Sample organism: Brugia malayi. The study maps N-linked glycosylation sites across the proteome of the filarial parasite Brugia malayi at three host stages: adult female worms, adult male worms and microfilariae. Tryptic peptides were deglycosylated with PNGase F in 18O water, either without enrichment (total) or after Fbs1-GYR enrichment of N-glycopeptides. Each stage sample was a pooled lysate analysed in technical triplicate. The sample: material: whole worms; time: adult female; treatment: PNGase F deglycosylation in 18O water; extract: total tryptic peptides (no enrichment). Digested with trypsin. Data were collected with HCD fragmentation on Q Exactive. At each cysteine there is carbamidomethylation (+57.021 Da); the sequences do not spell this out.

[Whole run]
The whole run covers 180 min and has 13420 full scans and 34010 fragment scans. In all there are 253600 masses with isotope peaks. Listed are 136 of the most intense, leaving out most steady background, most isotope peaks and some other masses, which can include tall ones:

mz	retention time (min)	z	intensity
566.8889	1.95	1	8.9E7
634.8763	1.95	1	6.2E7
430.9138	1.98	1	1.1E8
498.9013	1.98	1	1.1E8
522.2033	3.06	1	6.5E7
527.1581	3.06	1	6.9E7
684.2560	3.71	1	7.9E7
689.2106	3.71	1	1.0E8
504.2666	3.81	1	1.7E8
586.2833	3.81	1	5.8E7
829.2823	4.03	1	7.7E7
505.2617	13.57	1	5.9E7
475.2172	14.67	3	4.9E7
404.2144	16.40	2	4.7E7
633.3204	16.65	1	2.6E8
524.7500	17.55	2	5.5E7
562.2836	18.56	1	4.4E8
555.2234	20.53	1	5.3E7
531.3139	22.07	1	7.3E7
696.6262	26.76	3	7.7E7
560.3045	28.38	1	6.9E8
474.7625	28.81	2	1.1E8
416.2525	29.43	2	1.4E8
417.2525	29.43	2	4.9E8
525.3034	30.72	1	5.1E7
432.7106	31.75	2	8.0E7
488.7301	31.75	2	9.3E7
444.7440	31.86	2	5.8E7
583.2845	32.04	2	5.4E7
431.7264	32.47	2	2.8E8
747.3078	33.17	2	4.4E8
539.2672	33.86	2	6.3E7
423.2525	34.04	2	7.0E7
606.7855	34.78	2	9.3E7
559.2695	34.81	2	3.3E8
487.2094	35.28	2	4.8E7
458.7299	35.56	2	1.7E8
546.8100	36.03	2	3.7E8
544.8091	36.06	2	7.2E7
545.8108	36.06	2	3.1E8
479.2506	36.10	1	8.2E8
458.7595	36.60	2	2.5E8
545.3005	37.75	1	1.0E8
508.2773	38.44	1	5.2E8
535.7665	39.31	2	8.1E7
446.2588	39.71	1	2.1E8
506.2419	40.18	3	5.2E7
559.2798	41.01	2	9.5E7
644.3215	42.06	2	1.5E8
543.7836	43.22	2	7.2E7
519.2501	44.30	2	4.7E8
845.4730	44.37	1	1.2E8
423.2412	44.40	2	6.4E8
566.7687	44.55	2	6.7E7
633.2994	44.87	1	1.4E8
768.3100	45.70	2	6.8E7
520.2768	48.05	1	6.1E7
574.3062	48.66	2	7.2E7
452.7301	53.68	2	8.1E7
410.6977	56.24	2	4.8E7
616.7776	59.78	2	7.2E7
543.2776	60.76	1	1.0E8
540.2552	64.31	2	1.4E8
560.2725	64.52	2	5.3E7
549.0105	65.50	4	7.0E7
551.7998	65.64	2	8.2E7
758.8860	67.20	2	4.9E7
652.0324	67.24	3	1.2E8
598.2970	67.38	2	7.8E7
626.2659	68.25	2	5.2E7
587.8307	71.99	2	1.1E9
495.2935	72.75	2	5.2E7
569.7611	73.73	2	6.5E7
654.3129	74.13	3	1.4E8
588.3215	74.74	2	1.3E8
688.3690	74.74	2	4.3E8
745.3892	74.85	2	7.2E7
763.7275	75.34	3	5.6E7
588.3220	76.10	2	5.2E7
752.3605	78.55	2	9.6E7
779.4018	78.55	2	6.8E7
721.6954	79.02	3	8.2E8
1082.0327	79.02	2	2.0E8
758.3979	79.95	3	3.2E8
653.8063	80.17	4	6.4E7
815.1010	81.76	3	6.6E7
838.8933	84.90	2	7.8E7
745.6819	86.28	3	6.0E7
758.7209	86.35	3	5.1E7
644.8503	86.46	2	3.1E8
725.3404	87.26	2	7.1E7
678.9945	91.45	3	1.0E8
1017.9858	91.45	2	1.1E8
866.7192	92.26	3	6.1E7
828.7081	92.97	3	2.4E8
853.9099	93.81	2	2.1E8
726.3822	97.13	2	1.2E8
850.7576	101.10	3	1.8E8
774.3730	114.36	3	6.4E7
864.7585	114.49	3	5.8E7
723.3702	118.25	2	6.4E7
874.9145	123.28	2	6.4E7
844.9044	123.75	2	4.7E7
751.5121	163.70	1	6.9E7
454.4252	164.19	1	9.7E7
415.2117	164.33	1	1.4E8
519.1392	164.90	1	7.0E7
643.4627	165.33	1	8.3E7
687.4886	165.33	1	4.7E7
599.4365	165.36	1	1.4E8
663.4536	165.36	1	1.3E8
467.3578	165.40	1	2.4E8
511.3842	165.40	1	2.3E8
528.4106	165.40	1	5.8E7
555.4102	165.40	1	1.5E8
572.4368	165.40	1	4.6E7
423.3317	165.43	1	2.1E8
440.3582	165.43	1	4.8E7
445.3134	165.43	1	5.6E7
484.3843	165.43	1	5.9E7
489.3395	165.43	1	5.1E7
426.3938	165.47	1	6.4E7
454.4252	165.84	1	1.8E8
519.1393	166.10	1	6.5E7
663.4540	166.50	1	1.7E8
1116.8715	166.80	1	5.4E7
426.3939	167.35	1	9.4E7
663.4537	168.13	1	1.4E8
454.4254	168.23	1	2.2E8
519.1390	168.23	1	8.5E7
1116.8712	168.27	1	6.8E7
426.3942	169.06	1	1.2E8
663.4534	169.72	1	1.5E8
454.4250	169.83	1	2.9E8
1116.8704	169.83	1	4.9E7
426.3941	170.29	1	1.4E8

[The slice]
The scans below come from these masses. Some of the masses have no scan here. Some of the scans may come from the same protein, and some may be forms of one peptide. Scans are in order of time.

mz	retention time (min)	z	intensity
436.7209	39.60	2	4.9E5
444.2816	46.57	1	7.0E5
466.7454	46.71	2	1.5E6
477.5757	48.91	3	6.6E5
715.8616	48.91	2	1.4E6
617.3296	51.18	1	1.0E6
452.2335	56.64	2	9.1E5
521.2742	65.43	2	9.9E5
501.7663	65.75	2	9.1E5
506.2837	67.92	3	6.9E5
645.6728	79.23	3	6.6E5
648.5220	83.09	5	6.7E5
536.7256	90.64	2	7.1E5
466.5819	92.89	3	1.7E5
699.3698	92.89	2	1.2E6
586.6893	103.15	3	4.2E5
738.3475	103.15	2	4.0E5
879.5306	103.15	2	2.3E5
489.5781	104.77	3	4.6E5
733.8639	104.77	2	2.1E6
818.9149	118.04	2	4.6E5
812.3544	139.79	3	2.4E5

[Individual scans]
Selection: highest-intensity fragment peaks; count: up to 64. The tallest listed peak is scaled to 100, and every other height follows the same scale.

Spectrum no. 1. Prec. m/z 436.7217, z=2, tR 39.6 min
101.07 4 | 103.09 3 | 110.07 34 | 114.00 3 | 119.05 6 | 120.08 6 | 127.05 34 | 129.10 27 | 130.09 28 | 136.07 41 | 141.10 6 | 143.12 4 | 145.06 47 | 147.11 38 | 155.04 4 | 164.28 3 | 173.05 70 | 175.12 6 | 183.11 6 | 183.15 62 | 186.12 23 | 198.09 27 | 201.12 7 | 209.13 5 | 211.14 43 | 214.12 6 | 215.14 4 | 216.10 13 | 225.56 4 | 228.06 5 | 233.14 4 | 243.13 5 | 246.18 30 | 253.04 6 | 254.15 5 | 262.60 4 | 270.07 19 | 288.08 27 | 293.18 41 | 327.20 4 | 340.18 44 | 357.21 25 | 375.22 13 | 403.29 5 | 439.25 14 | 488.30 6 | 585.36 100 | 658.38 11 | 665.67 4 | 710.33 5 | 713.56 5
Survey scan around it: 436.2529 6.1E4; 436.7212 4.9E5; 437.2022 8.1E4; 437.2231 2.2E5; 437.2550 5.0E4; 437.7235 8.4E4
Ion assignments:
y1: 147.11
y2: 246.18
y3: 375.22
y4: 488.30
y5: 585.36
y5++: 293.18
b2: 173.05
b3: 288.08
y1-H2O: 129.10
y1-NH3: 130.09
y3-H2O: 357.21
b2-H2O: 155.04
b3-H2O: 270.07
a2: 145.06
internal PI-CO: 183.15
internal PI: 211.14
internal IE-CO: 215.14
internal IE: 243.13
internal PIE: 340.18
internal PIEV: 439.25
Best hit: DGDPIEVK
Conf.: high, 99%

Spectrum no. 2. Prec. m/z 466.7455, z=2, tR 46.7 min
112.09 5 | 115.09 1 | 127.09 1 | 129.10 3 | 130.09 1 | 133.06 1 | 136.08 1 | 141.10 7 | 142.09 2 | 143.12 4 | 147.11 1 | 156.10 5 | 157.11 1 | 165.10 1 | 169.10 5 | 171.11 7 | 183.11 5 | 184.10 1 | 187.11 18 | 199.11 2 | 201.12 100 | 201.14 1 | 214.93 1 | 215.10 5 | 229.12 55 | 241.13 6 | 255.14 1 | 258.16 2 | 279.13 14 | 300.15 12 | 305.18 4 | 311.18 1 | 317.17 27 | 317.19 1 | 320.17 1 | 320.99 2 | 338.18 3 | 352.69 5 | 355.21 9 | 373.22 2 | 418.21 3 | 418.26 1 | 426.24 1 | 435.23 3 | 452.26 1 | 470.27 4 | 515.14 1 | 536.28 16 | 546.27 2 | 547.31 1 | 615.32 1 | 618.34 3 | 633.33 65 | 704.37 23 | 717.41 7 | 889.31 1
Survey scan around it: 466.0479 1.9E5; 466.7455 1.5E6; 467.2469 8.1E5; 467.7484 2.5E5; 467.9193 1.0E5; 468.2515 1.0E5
Ion assignments:
y2: 279.13
y3: 435.23
y4: 536.28
y5: 633.33
y5++: 317.17
y6: 704.37
y6++: 352.69
b2: 229.12
b3: 300.15
y3-NH3: 418.21
y5-H2O: 615.32
a2: 201.12
internal AP-CO: 141.10
internal AP: 169.10
internal PT-CO: 171.11
internal PT: 199.11
internal TR: 258.16
internal PTR: 355.21
internal APTR: 426.24
internal PTRP: 452.26
imm R-NH3: 112.09
imm Y: 136.08
Best hit: DLAPTRPY
Conf.: high, 98%

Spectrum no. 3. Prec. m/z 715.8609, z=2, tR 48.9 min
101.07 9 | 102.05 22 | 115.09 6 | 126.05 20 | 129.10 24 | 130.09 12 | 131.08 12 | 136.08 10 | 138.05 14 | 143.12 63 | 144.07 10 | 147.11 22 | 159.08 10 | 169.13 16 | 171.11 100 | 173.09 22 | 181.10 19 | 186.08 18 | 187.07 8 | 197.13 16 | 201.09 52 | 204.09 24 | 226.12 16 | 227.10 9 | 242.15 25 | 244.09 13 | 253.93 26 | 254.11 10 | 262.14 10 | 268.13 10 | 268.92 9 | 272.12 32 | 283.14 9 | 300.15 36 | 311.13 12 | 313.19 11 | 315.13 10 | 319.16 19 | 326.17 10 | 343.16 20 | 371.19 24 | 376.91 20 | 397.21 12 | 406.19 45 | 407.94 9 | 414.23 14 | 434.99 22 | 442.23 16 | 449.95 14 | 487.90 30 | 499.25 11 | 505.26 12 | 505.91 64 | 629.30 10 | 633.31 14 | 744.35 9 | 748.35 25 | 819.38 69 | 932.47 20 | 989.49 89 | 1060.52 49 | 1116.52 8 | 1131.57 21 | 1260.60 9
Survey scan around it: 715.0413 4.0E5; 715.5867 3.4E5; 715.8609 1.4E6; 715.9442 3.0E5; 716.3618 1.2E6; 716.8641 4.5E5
Ion assignments:
y1: 147.11
y2: 262.14
y3: 319.16
y4: 406.19
y5: 505.26
y6: 633.31
y7: 748.35
y8: 819.38
y9: 932.47
y10: 989.49
y11: 1060.52
y12: 1131.57
y13: 1260.60
b2: 171.11
b3: 300.15
b4: 371.19
b5: 442.23
b6: 499.25
y1-H2O: 129.10
y1-NH3: 130.09
a2: 143.12
a5: 414.23
internal AD-CO: 159.08
internal AE-CO: 173.09
internal AD: 187.07
internal AE: 201.09
internal AGL: 242.15
internal DQ: 244.09
internal AEA-H2O: 254.11
internal AEA: 272.12
internal AAGL: 313.19
internal ADQ: 315.13
internal DQV: 343.16
imm Q: 101.07
imm E: 102.05
Best hit: VAEAAGLADQVSGDK
Conf.: high, 99%

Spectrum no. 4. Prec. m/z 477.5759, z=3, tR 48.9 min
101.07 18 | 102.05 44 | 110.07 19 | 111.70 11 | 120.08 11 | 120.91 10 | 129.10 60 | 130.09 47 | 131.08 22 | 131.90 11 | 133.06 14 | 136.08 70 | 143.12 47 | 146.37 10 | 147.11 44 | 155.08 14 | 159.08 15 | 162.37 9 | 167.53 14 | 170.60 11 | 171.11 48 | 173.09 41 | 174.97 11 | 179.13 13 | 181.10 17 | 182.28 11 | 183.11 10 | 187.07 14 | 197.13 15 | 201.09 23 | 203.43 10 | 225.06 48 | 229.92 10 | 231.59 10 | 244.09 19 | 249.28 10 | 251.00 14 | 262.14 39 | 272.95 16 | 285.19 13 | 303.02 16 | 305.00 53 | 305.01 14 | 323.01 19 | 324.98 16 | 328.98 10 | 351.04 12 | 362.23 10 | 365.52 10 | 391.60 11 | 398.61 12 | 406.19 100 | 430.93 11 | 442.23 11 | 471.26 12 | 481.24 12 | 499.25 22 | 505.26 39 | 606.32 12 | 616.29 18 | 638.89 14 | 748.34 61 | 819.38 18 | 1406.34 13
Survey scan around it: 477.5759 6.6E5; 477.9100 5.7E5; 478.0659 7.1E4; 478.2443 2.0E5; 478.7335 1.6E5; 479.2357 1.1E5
The same neutral mass as scan 3, in a different charge state and at about the same time. The peaks in common include scan 3's b5, b6, y1, y2, y4, y5, y7 and y8.
Ion assignments:
y1: 147.11
y2: 262.14
y4: 406.19
y5: 505.26
y7: 748.34
y8: 819.38
b2: 171.11
b5: 442.23
b6: 499.25
y1-H2O: 129.10
y1-NH3: 130.09
y6-NH3: 616.29
b6-H2O: 481.24
a2: 143.12
a6: 471.26
imm Q: 101.07
imm E: 102.05
Best hit: VAEAAGLADQVSGDK
Conf.: high, 99%

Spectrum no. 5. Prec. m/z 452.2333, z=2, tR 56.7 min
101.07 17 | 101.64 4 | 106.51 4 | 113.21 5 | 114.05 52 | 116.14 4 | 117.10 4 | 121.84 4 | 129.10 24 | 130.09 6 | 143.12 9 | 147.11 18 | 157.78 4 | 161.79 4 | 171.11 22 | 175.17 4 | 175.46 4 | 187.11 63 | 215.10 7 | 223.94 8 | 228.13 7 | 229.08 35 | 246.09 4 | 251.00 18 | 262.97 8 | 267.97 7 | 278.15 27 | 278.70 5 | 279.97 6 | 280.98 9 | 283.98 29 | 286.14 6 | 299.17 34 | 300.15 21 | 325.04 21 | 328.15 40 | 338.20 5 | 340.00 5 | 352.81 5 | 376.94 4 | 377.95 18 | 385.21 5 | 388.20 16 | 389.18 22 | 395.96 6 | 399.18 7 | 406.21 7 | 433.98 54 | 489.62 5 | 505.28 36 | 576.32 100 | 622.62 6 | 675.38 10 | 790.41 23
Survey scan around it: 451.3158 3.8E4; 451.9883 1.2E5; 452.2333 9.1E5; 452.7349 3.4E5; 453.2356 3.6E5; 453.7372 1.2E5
Ion assignments:
y1: 147.11
y2: 278.15
y3: 406.21
y4: 505.28
y5: 576.32
y6: 675.38
y6++: 338.20
y7: 790.41
b1: 114.05
b2: 229.08
b3: 328.15
b4: 399.18
y1-H2O: 129.10
y1-NH3: 130.09
y3-H2O: 388.20
y3-NH3: 389.18
a3: 300.15
internal VA-CO: 143.12
internal VA: 171.11
internal DV-CO: 187.11
internal DV: 215.10
internal VQ: 228.13
internal DVA: 286.14
internal AVQ: 299.17
internal DVAV: 385.21
imm Q: 101.07
Best hit: (ac)-ADVAVQMK
Conf.: high, 99%

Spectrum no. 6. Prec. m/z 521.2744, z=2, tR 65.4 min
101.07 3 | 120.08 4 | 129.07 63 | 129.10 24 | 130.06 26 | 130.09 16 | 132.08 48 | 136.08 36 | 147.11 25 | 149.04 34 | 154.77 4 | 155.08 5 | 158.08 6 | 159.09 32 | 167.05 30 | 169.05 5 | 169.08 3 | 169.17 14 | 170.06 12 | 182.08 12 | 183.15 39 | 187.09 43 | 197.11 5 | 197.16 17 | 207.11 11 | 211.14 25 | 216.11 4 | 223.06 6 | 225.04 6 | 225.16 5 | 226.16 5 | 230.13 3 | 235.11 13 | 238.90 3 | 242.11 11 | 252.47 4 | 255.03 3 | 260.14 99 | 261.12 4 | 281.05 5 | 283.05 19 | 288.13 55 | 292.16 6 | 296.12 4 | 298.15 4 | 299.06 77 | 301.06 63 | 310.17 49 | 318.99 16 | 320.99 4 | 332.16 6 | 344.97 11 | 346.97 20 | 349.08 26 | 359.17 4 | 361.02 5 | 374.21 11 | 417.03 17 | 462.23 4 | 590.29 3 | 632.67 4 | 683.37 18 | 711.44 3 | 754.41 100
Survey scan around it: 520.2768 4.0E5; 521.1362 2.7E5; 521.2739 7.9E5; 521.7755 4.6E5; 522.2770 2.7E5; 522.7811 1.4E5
Ion assignments:
y1: 147.11
y2: 310.17
y5: 683.37
y6: 754.41
b2: 288.13
b3: 359.17
y1-H2O: 129.10
y1-NH3: 130.09
y2-H2O: 292.16
y7-NH3++: 462.23
a2: 260.14
internal AYP: 332.16
internal YPI: 374.21
imm Y: 136.08
imm W: 159.09
Best hit: TWAYPIYK
Conf.: fairly high, 85%

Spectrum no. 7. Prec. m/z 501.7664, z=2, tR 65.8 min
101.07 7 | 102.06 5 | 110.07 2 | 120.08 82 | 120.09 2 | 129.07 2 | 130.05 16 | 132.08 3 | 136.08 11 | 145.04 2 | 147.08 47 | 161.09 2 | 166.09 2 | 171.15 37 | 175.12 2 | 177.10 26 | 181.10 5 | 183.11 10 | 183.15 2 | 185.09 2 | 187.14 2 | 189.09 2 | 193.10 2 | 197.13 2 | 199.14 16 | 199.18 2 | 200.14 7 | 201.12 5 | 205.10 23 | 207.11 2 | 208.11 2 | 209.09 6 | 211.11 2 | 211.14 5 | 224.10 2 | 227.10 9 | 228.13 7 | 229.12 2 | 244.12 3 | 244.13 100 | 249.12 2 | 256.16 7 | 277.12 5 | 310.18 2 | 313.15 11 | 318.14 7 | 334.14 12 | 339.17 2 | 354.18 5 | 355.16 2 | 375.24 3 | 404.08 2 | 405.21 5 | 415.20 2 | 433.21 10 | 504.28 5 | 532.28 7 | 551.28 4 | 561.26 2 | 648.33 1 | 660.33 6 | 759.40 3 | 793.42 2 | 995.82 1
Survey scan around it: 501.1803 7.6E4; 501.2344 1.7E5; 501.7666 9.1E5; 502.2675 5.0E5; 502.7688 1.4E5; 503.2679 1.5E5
Ion assignments:
y1: 147.08
y2: 244.13
b2: 199.14
b3: 256.16
b5: 532.28
b7: 759.40
y1-H2O: 129.07
y1-NH3: 130.05
y2-NH3: 227.10
y3-H2O: 354.18
y3-NH3: 355.16
a2: 171.15
a5: 504.28
internal GF-CO: 177.10
internal VQ-CO: 200.14
internal EV-CO: 201.12
internal GF: 205.10
internal EV-H2O: 211.11
internal VQ: 228.13
internal EV: 229.12
internal FE-CO: 249.12
internal FE: 277.12
internal GFE: 334.14
internal VGFE: 433.21
imm Q: 101.07
imm E: 102.06
imm F: 120.08
Best hit: VVGFEVQPQ
Conf.: high, 98%

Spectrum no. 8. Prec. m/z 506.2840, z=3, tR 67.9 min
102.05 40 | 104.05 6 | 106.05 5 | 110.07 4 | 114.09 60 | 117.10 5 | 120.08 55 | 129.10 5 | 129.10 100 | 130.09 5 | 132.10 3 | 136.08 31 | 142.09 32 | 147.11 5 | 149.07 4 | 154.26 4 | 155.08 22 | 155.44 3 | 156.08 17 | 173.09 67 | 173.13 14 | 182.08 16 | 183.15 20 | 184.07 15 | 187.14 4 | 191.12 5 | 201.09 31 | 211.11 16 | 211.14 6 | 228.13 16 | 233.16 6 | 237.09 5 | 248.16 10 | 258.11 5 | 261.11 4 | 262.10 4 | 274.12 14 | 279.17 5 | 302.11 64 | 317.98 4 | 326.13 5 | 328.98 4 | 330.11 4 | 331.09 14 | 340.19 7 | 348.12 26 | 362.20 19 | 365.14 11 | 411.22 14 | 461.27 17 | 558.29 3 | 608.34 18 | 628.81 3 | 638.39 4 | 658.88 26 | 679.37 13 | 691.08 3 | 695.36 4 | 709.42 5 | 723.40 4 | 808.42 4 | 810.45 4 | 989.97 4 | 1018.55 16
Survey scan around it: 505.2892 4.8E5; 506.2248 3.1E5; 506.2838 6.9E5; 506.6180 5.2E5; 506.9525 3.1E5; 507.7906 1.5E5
Ion assignments:
y1: 147.11
y2: 248.16
y3: 362.20
y4: 461.27
y5: 608.34
y6: 679.37
y7: 808.42
y9: 1018.55
y12++: 658.88
y13++: 723.40
b2: 201.09
b3: 258.11
b7: 709.42
y1-H2O: 129.10
y1-NH3: 130.09
b8-NH3++: 411.22
a2: 173.09
internal PIE: 340.19
internal PIEAF: 558.29
imm E: 102.05
imm F: 120.08
Best hit: AEGLKPIEAFVNTK
Conf.: high, 99%

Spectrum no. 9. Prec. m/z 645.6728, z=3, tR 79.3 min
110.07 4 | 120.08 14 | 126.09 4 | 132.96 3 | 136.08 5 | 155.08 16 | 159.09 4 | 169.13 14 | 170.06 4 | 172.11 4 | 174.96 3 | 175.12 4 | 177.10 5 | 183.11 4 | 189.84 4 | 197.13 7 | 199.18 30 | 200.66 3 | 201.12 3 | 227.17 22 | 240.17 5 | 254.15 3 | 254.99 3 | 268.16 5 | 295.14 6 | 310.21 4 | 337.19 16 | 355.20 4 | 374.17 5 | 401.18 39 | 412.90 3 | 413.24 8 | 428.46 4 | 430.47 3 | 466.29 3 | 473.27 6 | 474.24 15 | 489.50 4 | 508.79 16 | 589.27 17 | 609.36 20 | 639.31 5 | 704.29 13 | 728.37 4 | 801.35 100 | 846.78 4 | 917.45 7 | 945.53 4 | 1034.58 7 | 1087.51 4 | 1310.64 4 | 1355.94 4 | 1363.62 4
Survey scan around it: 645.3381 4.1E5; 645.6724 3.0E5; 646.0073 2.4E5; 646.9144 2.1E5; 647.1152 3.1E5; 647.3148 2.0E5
Ion assignments:
y1: 175.12
y4: 474.24
y5: 589.27
y5++: 295.14
y6: 704.29
y7: 801.35
y7++: 401.18
b2: 227.17
b4: 413.24
b6: 609.36
b11: 1034.58
b10-H2O: 945.53
a2: 199.18
internal PG: 155.08
internal PV-CO: 169.13
internal IS-H2O: 183.11
internal PV: 197.13
internal IS: 201.12
internal VPG: 254.15
internal PGI: 268.16
internal PGIS: 355.20
Best hit: LIADPVPGISAVPDDNNAR selected as M+1
Conf.: high, 99%

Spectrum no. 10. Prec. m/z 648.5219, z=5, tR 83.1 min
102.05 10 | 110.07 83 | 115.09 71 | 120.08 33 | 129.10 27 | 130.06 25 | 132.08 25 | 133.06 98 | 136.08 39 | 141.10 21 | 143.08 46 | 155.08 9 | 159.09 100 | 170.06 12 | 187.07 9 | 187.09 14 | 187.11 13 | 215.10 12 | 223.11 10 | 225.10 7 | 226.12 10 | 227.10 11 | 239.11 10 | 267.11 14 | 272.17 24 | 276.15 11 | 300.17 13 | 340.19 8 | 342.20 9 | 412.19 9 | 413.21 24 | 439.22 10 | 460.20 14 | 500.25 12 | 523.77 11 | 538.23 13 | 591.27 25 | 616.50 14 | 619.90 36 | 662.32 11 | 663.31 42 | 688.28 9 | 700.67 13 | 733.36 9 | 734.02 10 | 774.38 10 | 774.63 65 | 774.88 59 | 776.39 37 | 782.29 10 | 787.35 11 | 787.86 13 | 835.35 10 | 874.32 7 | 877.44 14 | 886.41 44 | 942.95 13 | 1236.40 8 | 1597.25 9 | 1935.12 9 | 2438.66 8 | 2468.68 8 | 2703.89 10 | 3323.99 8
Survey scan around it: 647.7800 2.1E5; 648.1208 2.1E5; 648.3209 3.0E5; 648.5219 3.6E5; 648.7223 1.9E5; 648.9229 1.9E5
Ion assignments:
y2: 276.15
y3: 413.21
y4: 500.25
y5: 663.31
y6: 776.39
y7: 877.44
y7++: 439.22
y13++: 787.35
y15++: 886.41
y15+++: 591.27
y16++: 942.95
y19+++: 733.36
b2: 143.08
y1-H2O: 129.10
a2: 115.09
internal VD-CO: 187.11
internal VD: 215.10
internal SH: 225.10
internal PE: 227.10
internal TH: 239.11
internal HE: 267.11
internal PEL: 340.19
internal LEV: 342.20
internal PTHDS: 538.23
imm E: 102.05
imm H: 110.07
imm Y: 136.08
imm W: 159.09
y13++ isotope: 787.86
Best hit: AAWNKPELEVDVLPTHDSDELTLYSHEK selected as M+2
Conf.: fairly high, 90%

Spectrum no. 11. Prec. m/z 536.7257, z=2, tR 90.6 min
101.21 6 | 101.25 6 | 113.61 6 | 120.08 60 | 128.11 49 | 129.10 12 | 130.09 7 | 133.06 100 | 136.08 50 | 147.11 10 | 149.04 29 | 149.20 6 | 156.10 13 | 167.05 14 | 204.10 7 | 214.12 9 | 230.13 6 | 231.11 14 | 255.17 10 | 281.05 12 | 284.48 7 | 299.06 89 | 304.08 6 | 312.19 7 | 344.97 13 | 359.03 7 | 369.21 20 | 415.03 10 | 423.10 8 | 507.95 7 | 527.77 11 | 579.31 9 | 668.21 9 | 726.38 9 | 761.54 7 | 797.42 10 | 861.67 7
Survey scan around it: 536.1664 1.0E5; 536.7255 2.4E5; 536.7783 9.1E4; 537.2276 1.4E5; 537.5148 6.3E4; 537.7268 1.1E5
Ion assignments: none made
Best hit: no peptide assigned

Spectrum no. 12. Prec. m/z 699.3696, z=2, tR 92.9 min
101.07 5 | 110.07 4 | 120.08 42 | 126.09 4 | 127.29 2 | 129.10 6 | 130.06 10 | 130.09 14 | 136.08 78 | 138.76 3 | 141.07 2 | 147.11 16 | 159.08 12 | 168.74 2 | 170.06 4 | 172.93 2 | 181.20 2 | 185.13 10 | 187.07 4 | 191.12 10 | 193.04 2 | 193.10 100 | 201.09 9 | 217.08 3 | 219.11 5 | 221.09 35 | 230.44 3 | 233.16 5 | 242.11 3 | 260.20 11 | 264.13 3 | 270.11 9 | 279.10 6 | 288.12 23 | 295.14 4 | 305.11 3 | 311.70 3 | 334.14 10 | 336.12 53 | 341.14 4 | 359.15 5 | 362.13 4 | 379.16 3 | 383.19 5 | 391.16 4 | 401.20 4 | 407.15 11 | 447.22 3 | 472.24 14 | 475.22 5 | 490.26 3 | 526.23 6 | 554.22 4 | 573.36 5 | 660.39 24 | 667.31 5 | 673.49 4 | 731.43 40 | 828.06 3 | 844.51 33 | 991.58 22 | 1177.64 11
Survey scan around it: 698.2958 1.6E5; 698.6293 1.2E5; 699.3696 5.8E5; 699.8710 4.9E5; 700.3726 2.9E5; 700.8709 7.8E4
Ion assignments:
y1: 147.11
y2: 260.20
y5: 573.36
y6: 660.39
y7: 731.43
y8: 844.51
y9: 991.58
y11: 1177.64
b2: 221.09
b3: 336.12
b4: 407.15
b5: 554.22
b6: 667.31
y1-H2O: 129.10
y1-NH3: 130.09
a2: 193.10
a4: 379.16
a5: 526.23
internal AS-H2O: 141.07
internal AS: 159.08
internal LA: 185.13
internal DA: 187.07
internal AF-CO: 191.12
internal EA: 201.09
internal SE: 217.08
internal AF: 219.11
internal ASE-H2O: 270.11
internal YD: 279.10
internal ASE: 288.12
internal DAF: 334.14
internal ASEA: 359.15
internal LASE: 401.20
internal DAFL: 447.22
imm F: 120.08
imm Y: 136.08
Best hit: GYDAFLASEALIK
Conf.: high, 99%

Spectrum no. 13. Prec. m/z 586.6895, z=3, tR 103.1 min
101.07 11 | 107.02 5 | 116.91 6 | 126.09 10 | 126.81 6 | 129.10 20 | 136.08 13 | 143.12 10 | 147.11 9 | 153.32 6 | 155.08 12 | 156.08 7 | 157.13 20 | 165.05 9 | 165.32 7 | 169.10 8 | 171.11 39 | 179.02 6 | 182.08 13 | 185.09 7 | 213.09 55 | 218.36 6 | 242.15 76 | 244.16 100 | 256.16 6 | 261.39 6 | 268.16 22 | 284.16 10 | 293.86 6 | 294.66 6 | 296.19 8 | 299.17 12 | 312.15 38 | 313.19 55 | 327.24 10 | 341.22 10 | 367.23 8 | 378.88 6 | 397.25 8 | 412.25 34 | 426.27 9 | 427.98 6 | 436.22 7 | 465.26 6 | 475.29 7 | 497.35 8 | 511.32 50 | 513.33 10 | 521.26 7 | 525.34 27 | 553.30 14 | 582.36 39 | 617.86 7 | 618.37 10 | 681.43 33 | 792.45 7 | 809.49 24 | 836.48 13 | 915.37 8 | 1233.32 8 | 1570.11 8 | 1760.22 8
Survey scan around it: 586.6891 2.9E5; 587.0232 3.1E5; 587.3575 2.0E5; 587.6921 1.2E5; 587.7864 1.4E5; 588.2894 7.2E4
Ion assignments:
y1: 147.11
y2: 244.16
y5: 511.32
y5++: 256.16
y6: 582.36
y7: 681.43
y7++: 341.22
y8: 809.49
b2: 171.11
b3: 242.15
b5: 426.27
b6: 525.34
b9: 836.48
y1-H2O: 129.10
y4-NH3: 397.25
a2: 143.12
a6: 497.35
internal PG: 155.08
internal AP: 169.10
internal PD-CO: 185.09
internal PD: 213.09
internal AVP: 268.16
internal QVA: 299.17
internal VPD: 312.15
internal GAIA: 313.19
internal IQVA: 412.25
internal PDVIQ: 553.30
imm Q: 101.07
Best hit: IGAIAVPDVIQVAPGLPK
Conf.: high, 98%

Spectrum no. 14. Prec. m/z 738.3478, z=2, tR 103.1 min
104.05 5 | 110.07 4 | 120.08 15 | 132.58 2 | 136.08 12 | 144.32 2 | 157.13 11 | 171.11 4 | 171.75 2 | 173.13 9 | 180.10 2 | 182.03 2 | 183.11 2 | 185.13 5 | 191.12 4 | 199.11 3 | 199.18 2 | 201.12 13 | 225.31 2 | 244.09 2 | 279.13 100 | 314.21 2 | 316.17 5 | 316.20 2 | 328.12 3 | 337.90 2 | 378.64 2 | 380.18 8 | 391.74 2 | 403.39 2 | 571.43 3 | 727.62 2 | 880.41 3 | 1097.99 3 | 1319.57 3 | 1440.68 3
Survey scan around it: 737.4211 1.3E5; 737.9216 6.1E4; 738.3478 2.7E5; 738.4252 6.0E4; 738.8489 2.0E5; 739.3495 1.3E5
Ion assignments:
y2: 279.13
y3: 380.18
b2: 185.13
b3: 316.17
a2: 157.13
internal TP-CO: 171.11
internal VT-CO: 173.13
internal VT-H2O: 183.11
internal TP: 199.11
internal VT: 201.12
internal DQ: 244.09
imm M: 104.05
imm F: 120.08
imm Y: 136.08
Best hit: ALMAFGDQYVTPY
Conf.: low, 40%

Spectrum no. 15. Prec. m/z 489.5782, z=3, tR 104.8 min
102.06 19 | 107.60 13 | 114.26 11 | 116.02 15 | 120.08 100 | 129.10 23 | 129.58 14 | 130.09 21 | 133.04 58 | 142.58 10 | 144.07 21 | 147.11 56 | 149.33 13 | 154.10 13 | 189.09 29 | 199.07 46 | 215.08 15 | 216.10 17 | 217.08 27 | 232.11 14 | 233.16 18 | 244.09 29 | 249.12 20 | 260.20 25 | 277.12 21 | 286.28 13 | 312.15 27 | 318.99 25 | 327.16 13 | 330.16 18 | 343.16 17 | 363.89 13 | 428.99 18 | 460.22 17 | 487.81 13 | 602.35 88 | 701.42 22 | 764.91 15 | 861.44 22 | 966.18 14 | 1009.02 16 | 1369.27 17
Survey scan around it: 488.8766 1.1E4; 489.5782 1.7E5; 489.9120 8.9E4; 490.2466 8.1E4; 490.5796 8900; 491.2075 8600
Ion assignments:
y1: 147.11
y2: 260.20
y5: 602.35
y6: 701.42
y7: 861.44
b2: 217.08
b3: 330.16
y1-H2O: 129.10
y1-NH3: 130.09
b2-H2O: 199.07
b3-H2O: 312.15
a2: 189.09
internal NE-CO: 216.10
internal NE: 244.09
internal FE-CO: 249.12
internal FE: 277.12
internal VNE: 343.16
imm E: 102.06
imm F: 120.08
imm C(cam): 133.04
Best hit: DTLFECVNEVLK
Conf.: high, 99%

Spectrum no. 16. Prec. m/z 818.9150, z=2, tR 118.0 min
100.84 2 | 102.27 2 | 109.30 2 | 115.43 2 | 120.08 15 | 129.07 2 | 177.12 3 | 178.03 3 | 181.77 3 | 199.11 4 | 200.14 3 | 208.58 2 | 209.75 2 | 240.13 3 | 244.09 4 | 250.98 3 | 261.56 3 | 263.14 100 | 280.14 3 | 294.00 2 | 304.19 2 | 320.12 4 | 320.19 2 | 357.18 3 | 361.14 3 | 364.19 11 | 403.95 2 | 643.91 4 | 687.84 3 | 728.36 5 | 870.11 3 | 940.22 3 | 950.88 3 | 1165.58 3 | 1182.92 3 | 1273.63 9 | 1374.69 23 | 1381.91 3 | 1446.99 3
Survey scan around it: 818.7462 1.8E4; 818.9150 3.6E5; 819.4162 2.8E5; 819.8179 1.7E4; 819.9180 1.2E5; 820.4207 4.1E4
Ion assignments:
y2: 263.14
y3: 364.19
b6: 728.36
b11: 1273.63
b12: 1374.69
b12++: 687.84
b2-H2O: 240.13
internal TP: 199.11
internal EN: 244.09
internal FGD: 320.12
internal ENL: 357.18
imm F: 120.08
Best hit: KENLQDLFGDITPF
Conf.: low, 60%

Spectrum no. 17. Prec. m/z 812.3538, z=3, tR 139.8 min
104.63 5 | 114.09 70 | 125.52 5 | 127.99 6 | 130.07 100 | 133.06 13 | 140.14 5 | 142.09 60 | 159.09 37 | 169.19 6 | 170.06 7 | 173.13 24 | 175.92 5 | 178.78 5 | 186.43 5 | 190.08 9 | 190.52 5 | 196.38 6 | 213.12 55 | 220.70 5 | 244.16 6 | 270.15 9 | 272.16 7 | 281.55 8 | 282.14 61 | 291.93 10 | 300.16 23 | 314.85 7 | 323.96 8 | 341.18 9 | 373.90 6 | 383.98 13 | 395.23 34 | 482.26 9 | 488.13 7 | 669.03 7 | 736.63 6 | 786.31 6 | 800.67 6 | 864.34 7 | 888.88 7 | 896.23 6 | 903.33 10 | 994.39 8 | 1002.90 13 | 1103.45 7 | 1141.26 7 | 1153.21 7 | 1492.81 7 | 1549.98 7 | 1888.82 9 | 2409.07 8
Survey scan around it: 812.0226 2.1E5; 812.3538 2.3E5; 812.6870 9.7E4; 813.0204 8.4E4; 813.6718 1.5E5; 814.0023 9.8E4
Ion assignments: none made
Best hit: unknown

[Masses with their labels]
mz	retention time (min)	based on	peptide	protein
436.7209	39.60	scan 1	DGDPIEVK	Transmembrane 9 superfamily member (A0A0H5S4N7)
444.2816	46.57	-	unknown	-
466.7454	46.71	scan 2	DLAPTRPY	Uncharacterized protein (A0A4E9F2F3)
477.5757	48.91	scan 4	VAEAAGLADQVSGDK	bma-icd-2
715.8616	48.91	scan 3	VAEAAGLADQVSGDK	bma-icd-2
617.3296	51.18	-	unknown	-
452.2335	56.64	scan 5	(ac)-ADVAVQMK	bma-icd-2
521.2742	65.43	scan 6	TWAYPIYK	Uncharacterized protein (A0A4E9F2F3)
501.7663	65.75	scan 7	VVGFEVQPQ	Transmembrane 9 superfamily member (A0A0H5S4N7)
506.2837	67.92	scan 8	AEGLKPIEAFVNTK	Bm8873, isoform c (A0A4E9FG11)
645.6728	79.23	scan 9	LIADPVPGISAVPDDNNAR selected as M+1	bma-ubc-13.2
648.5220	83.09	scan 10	AAWNKPELEVDVLPTHDSDELTLYSHEK selected as M+2	Bm8873, isoform c (A0A4E9FG11)
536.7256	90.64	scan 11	unknown	-
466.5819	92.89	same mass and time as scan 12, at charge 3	GYDAFLASEALIK	bma-rpl-1
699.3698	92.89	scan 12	GYDAFLASEALIK	bma-rpl-1
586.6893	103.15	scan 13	IGAIAVPDVIQVAPGLPK	Bma-acs-19
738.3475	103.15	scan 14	ALMAFGDQYVTPY (only a guess)	Bma-acs-19, if the peptide is right
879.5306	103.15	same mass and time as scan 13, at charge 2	IGAIAVPDVIQVAPGLPK	Bma-acs-19
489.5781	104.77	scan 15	DTLFECVNEVLK	bma-rpl-1
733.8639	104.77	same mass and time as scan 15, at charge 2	DTLFECVNEVLK	bma-rpl-1
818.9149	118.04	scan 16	KENLQDLFGDITPF (uncertain)	Bm8873, isoform c (A0A4E9FG11), if the peptide is right
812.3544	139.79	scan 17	unknown	-

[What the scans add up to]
- Scans 1 and 7: 2 peptides of Transmembrane 9 superfamily member (Bm7573, A0A0H5S4N7). These scans cover residues 36-43 and 190-198 of its 625 residues.
- Scans 2 and 6: 2 peptides of Uncharacterized protein (Bm7614, A0A4E9F2F3). These scans cover residues 104-111 and 117-124 of its 223 residues.
- Scans 3, 4 and 5: 2 peptides of BMA-ICD-2, isoform b (bma-icd-2, A0A0J9XPL1). These scans cover residues 2-9 and 57-71 of its 224 residues.
- Scans 8 and 10: 2 peptides of Bm8873, isoform c (Bm8873, A0A4E9FG11). These scans cover residues 133-146 and 855-882 of its 920 residues. Scan 16 may belong here too.
- Scans 12 and 15: 2 peptides of Ribosomal protein (bma-rpl-1, A0A0J9Y0D6). These scans cover residues 7-18 and 105-117 of its 216 residues.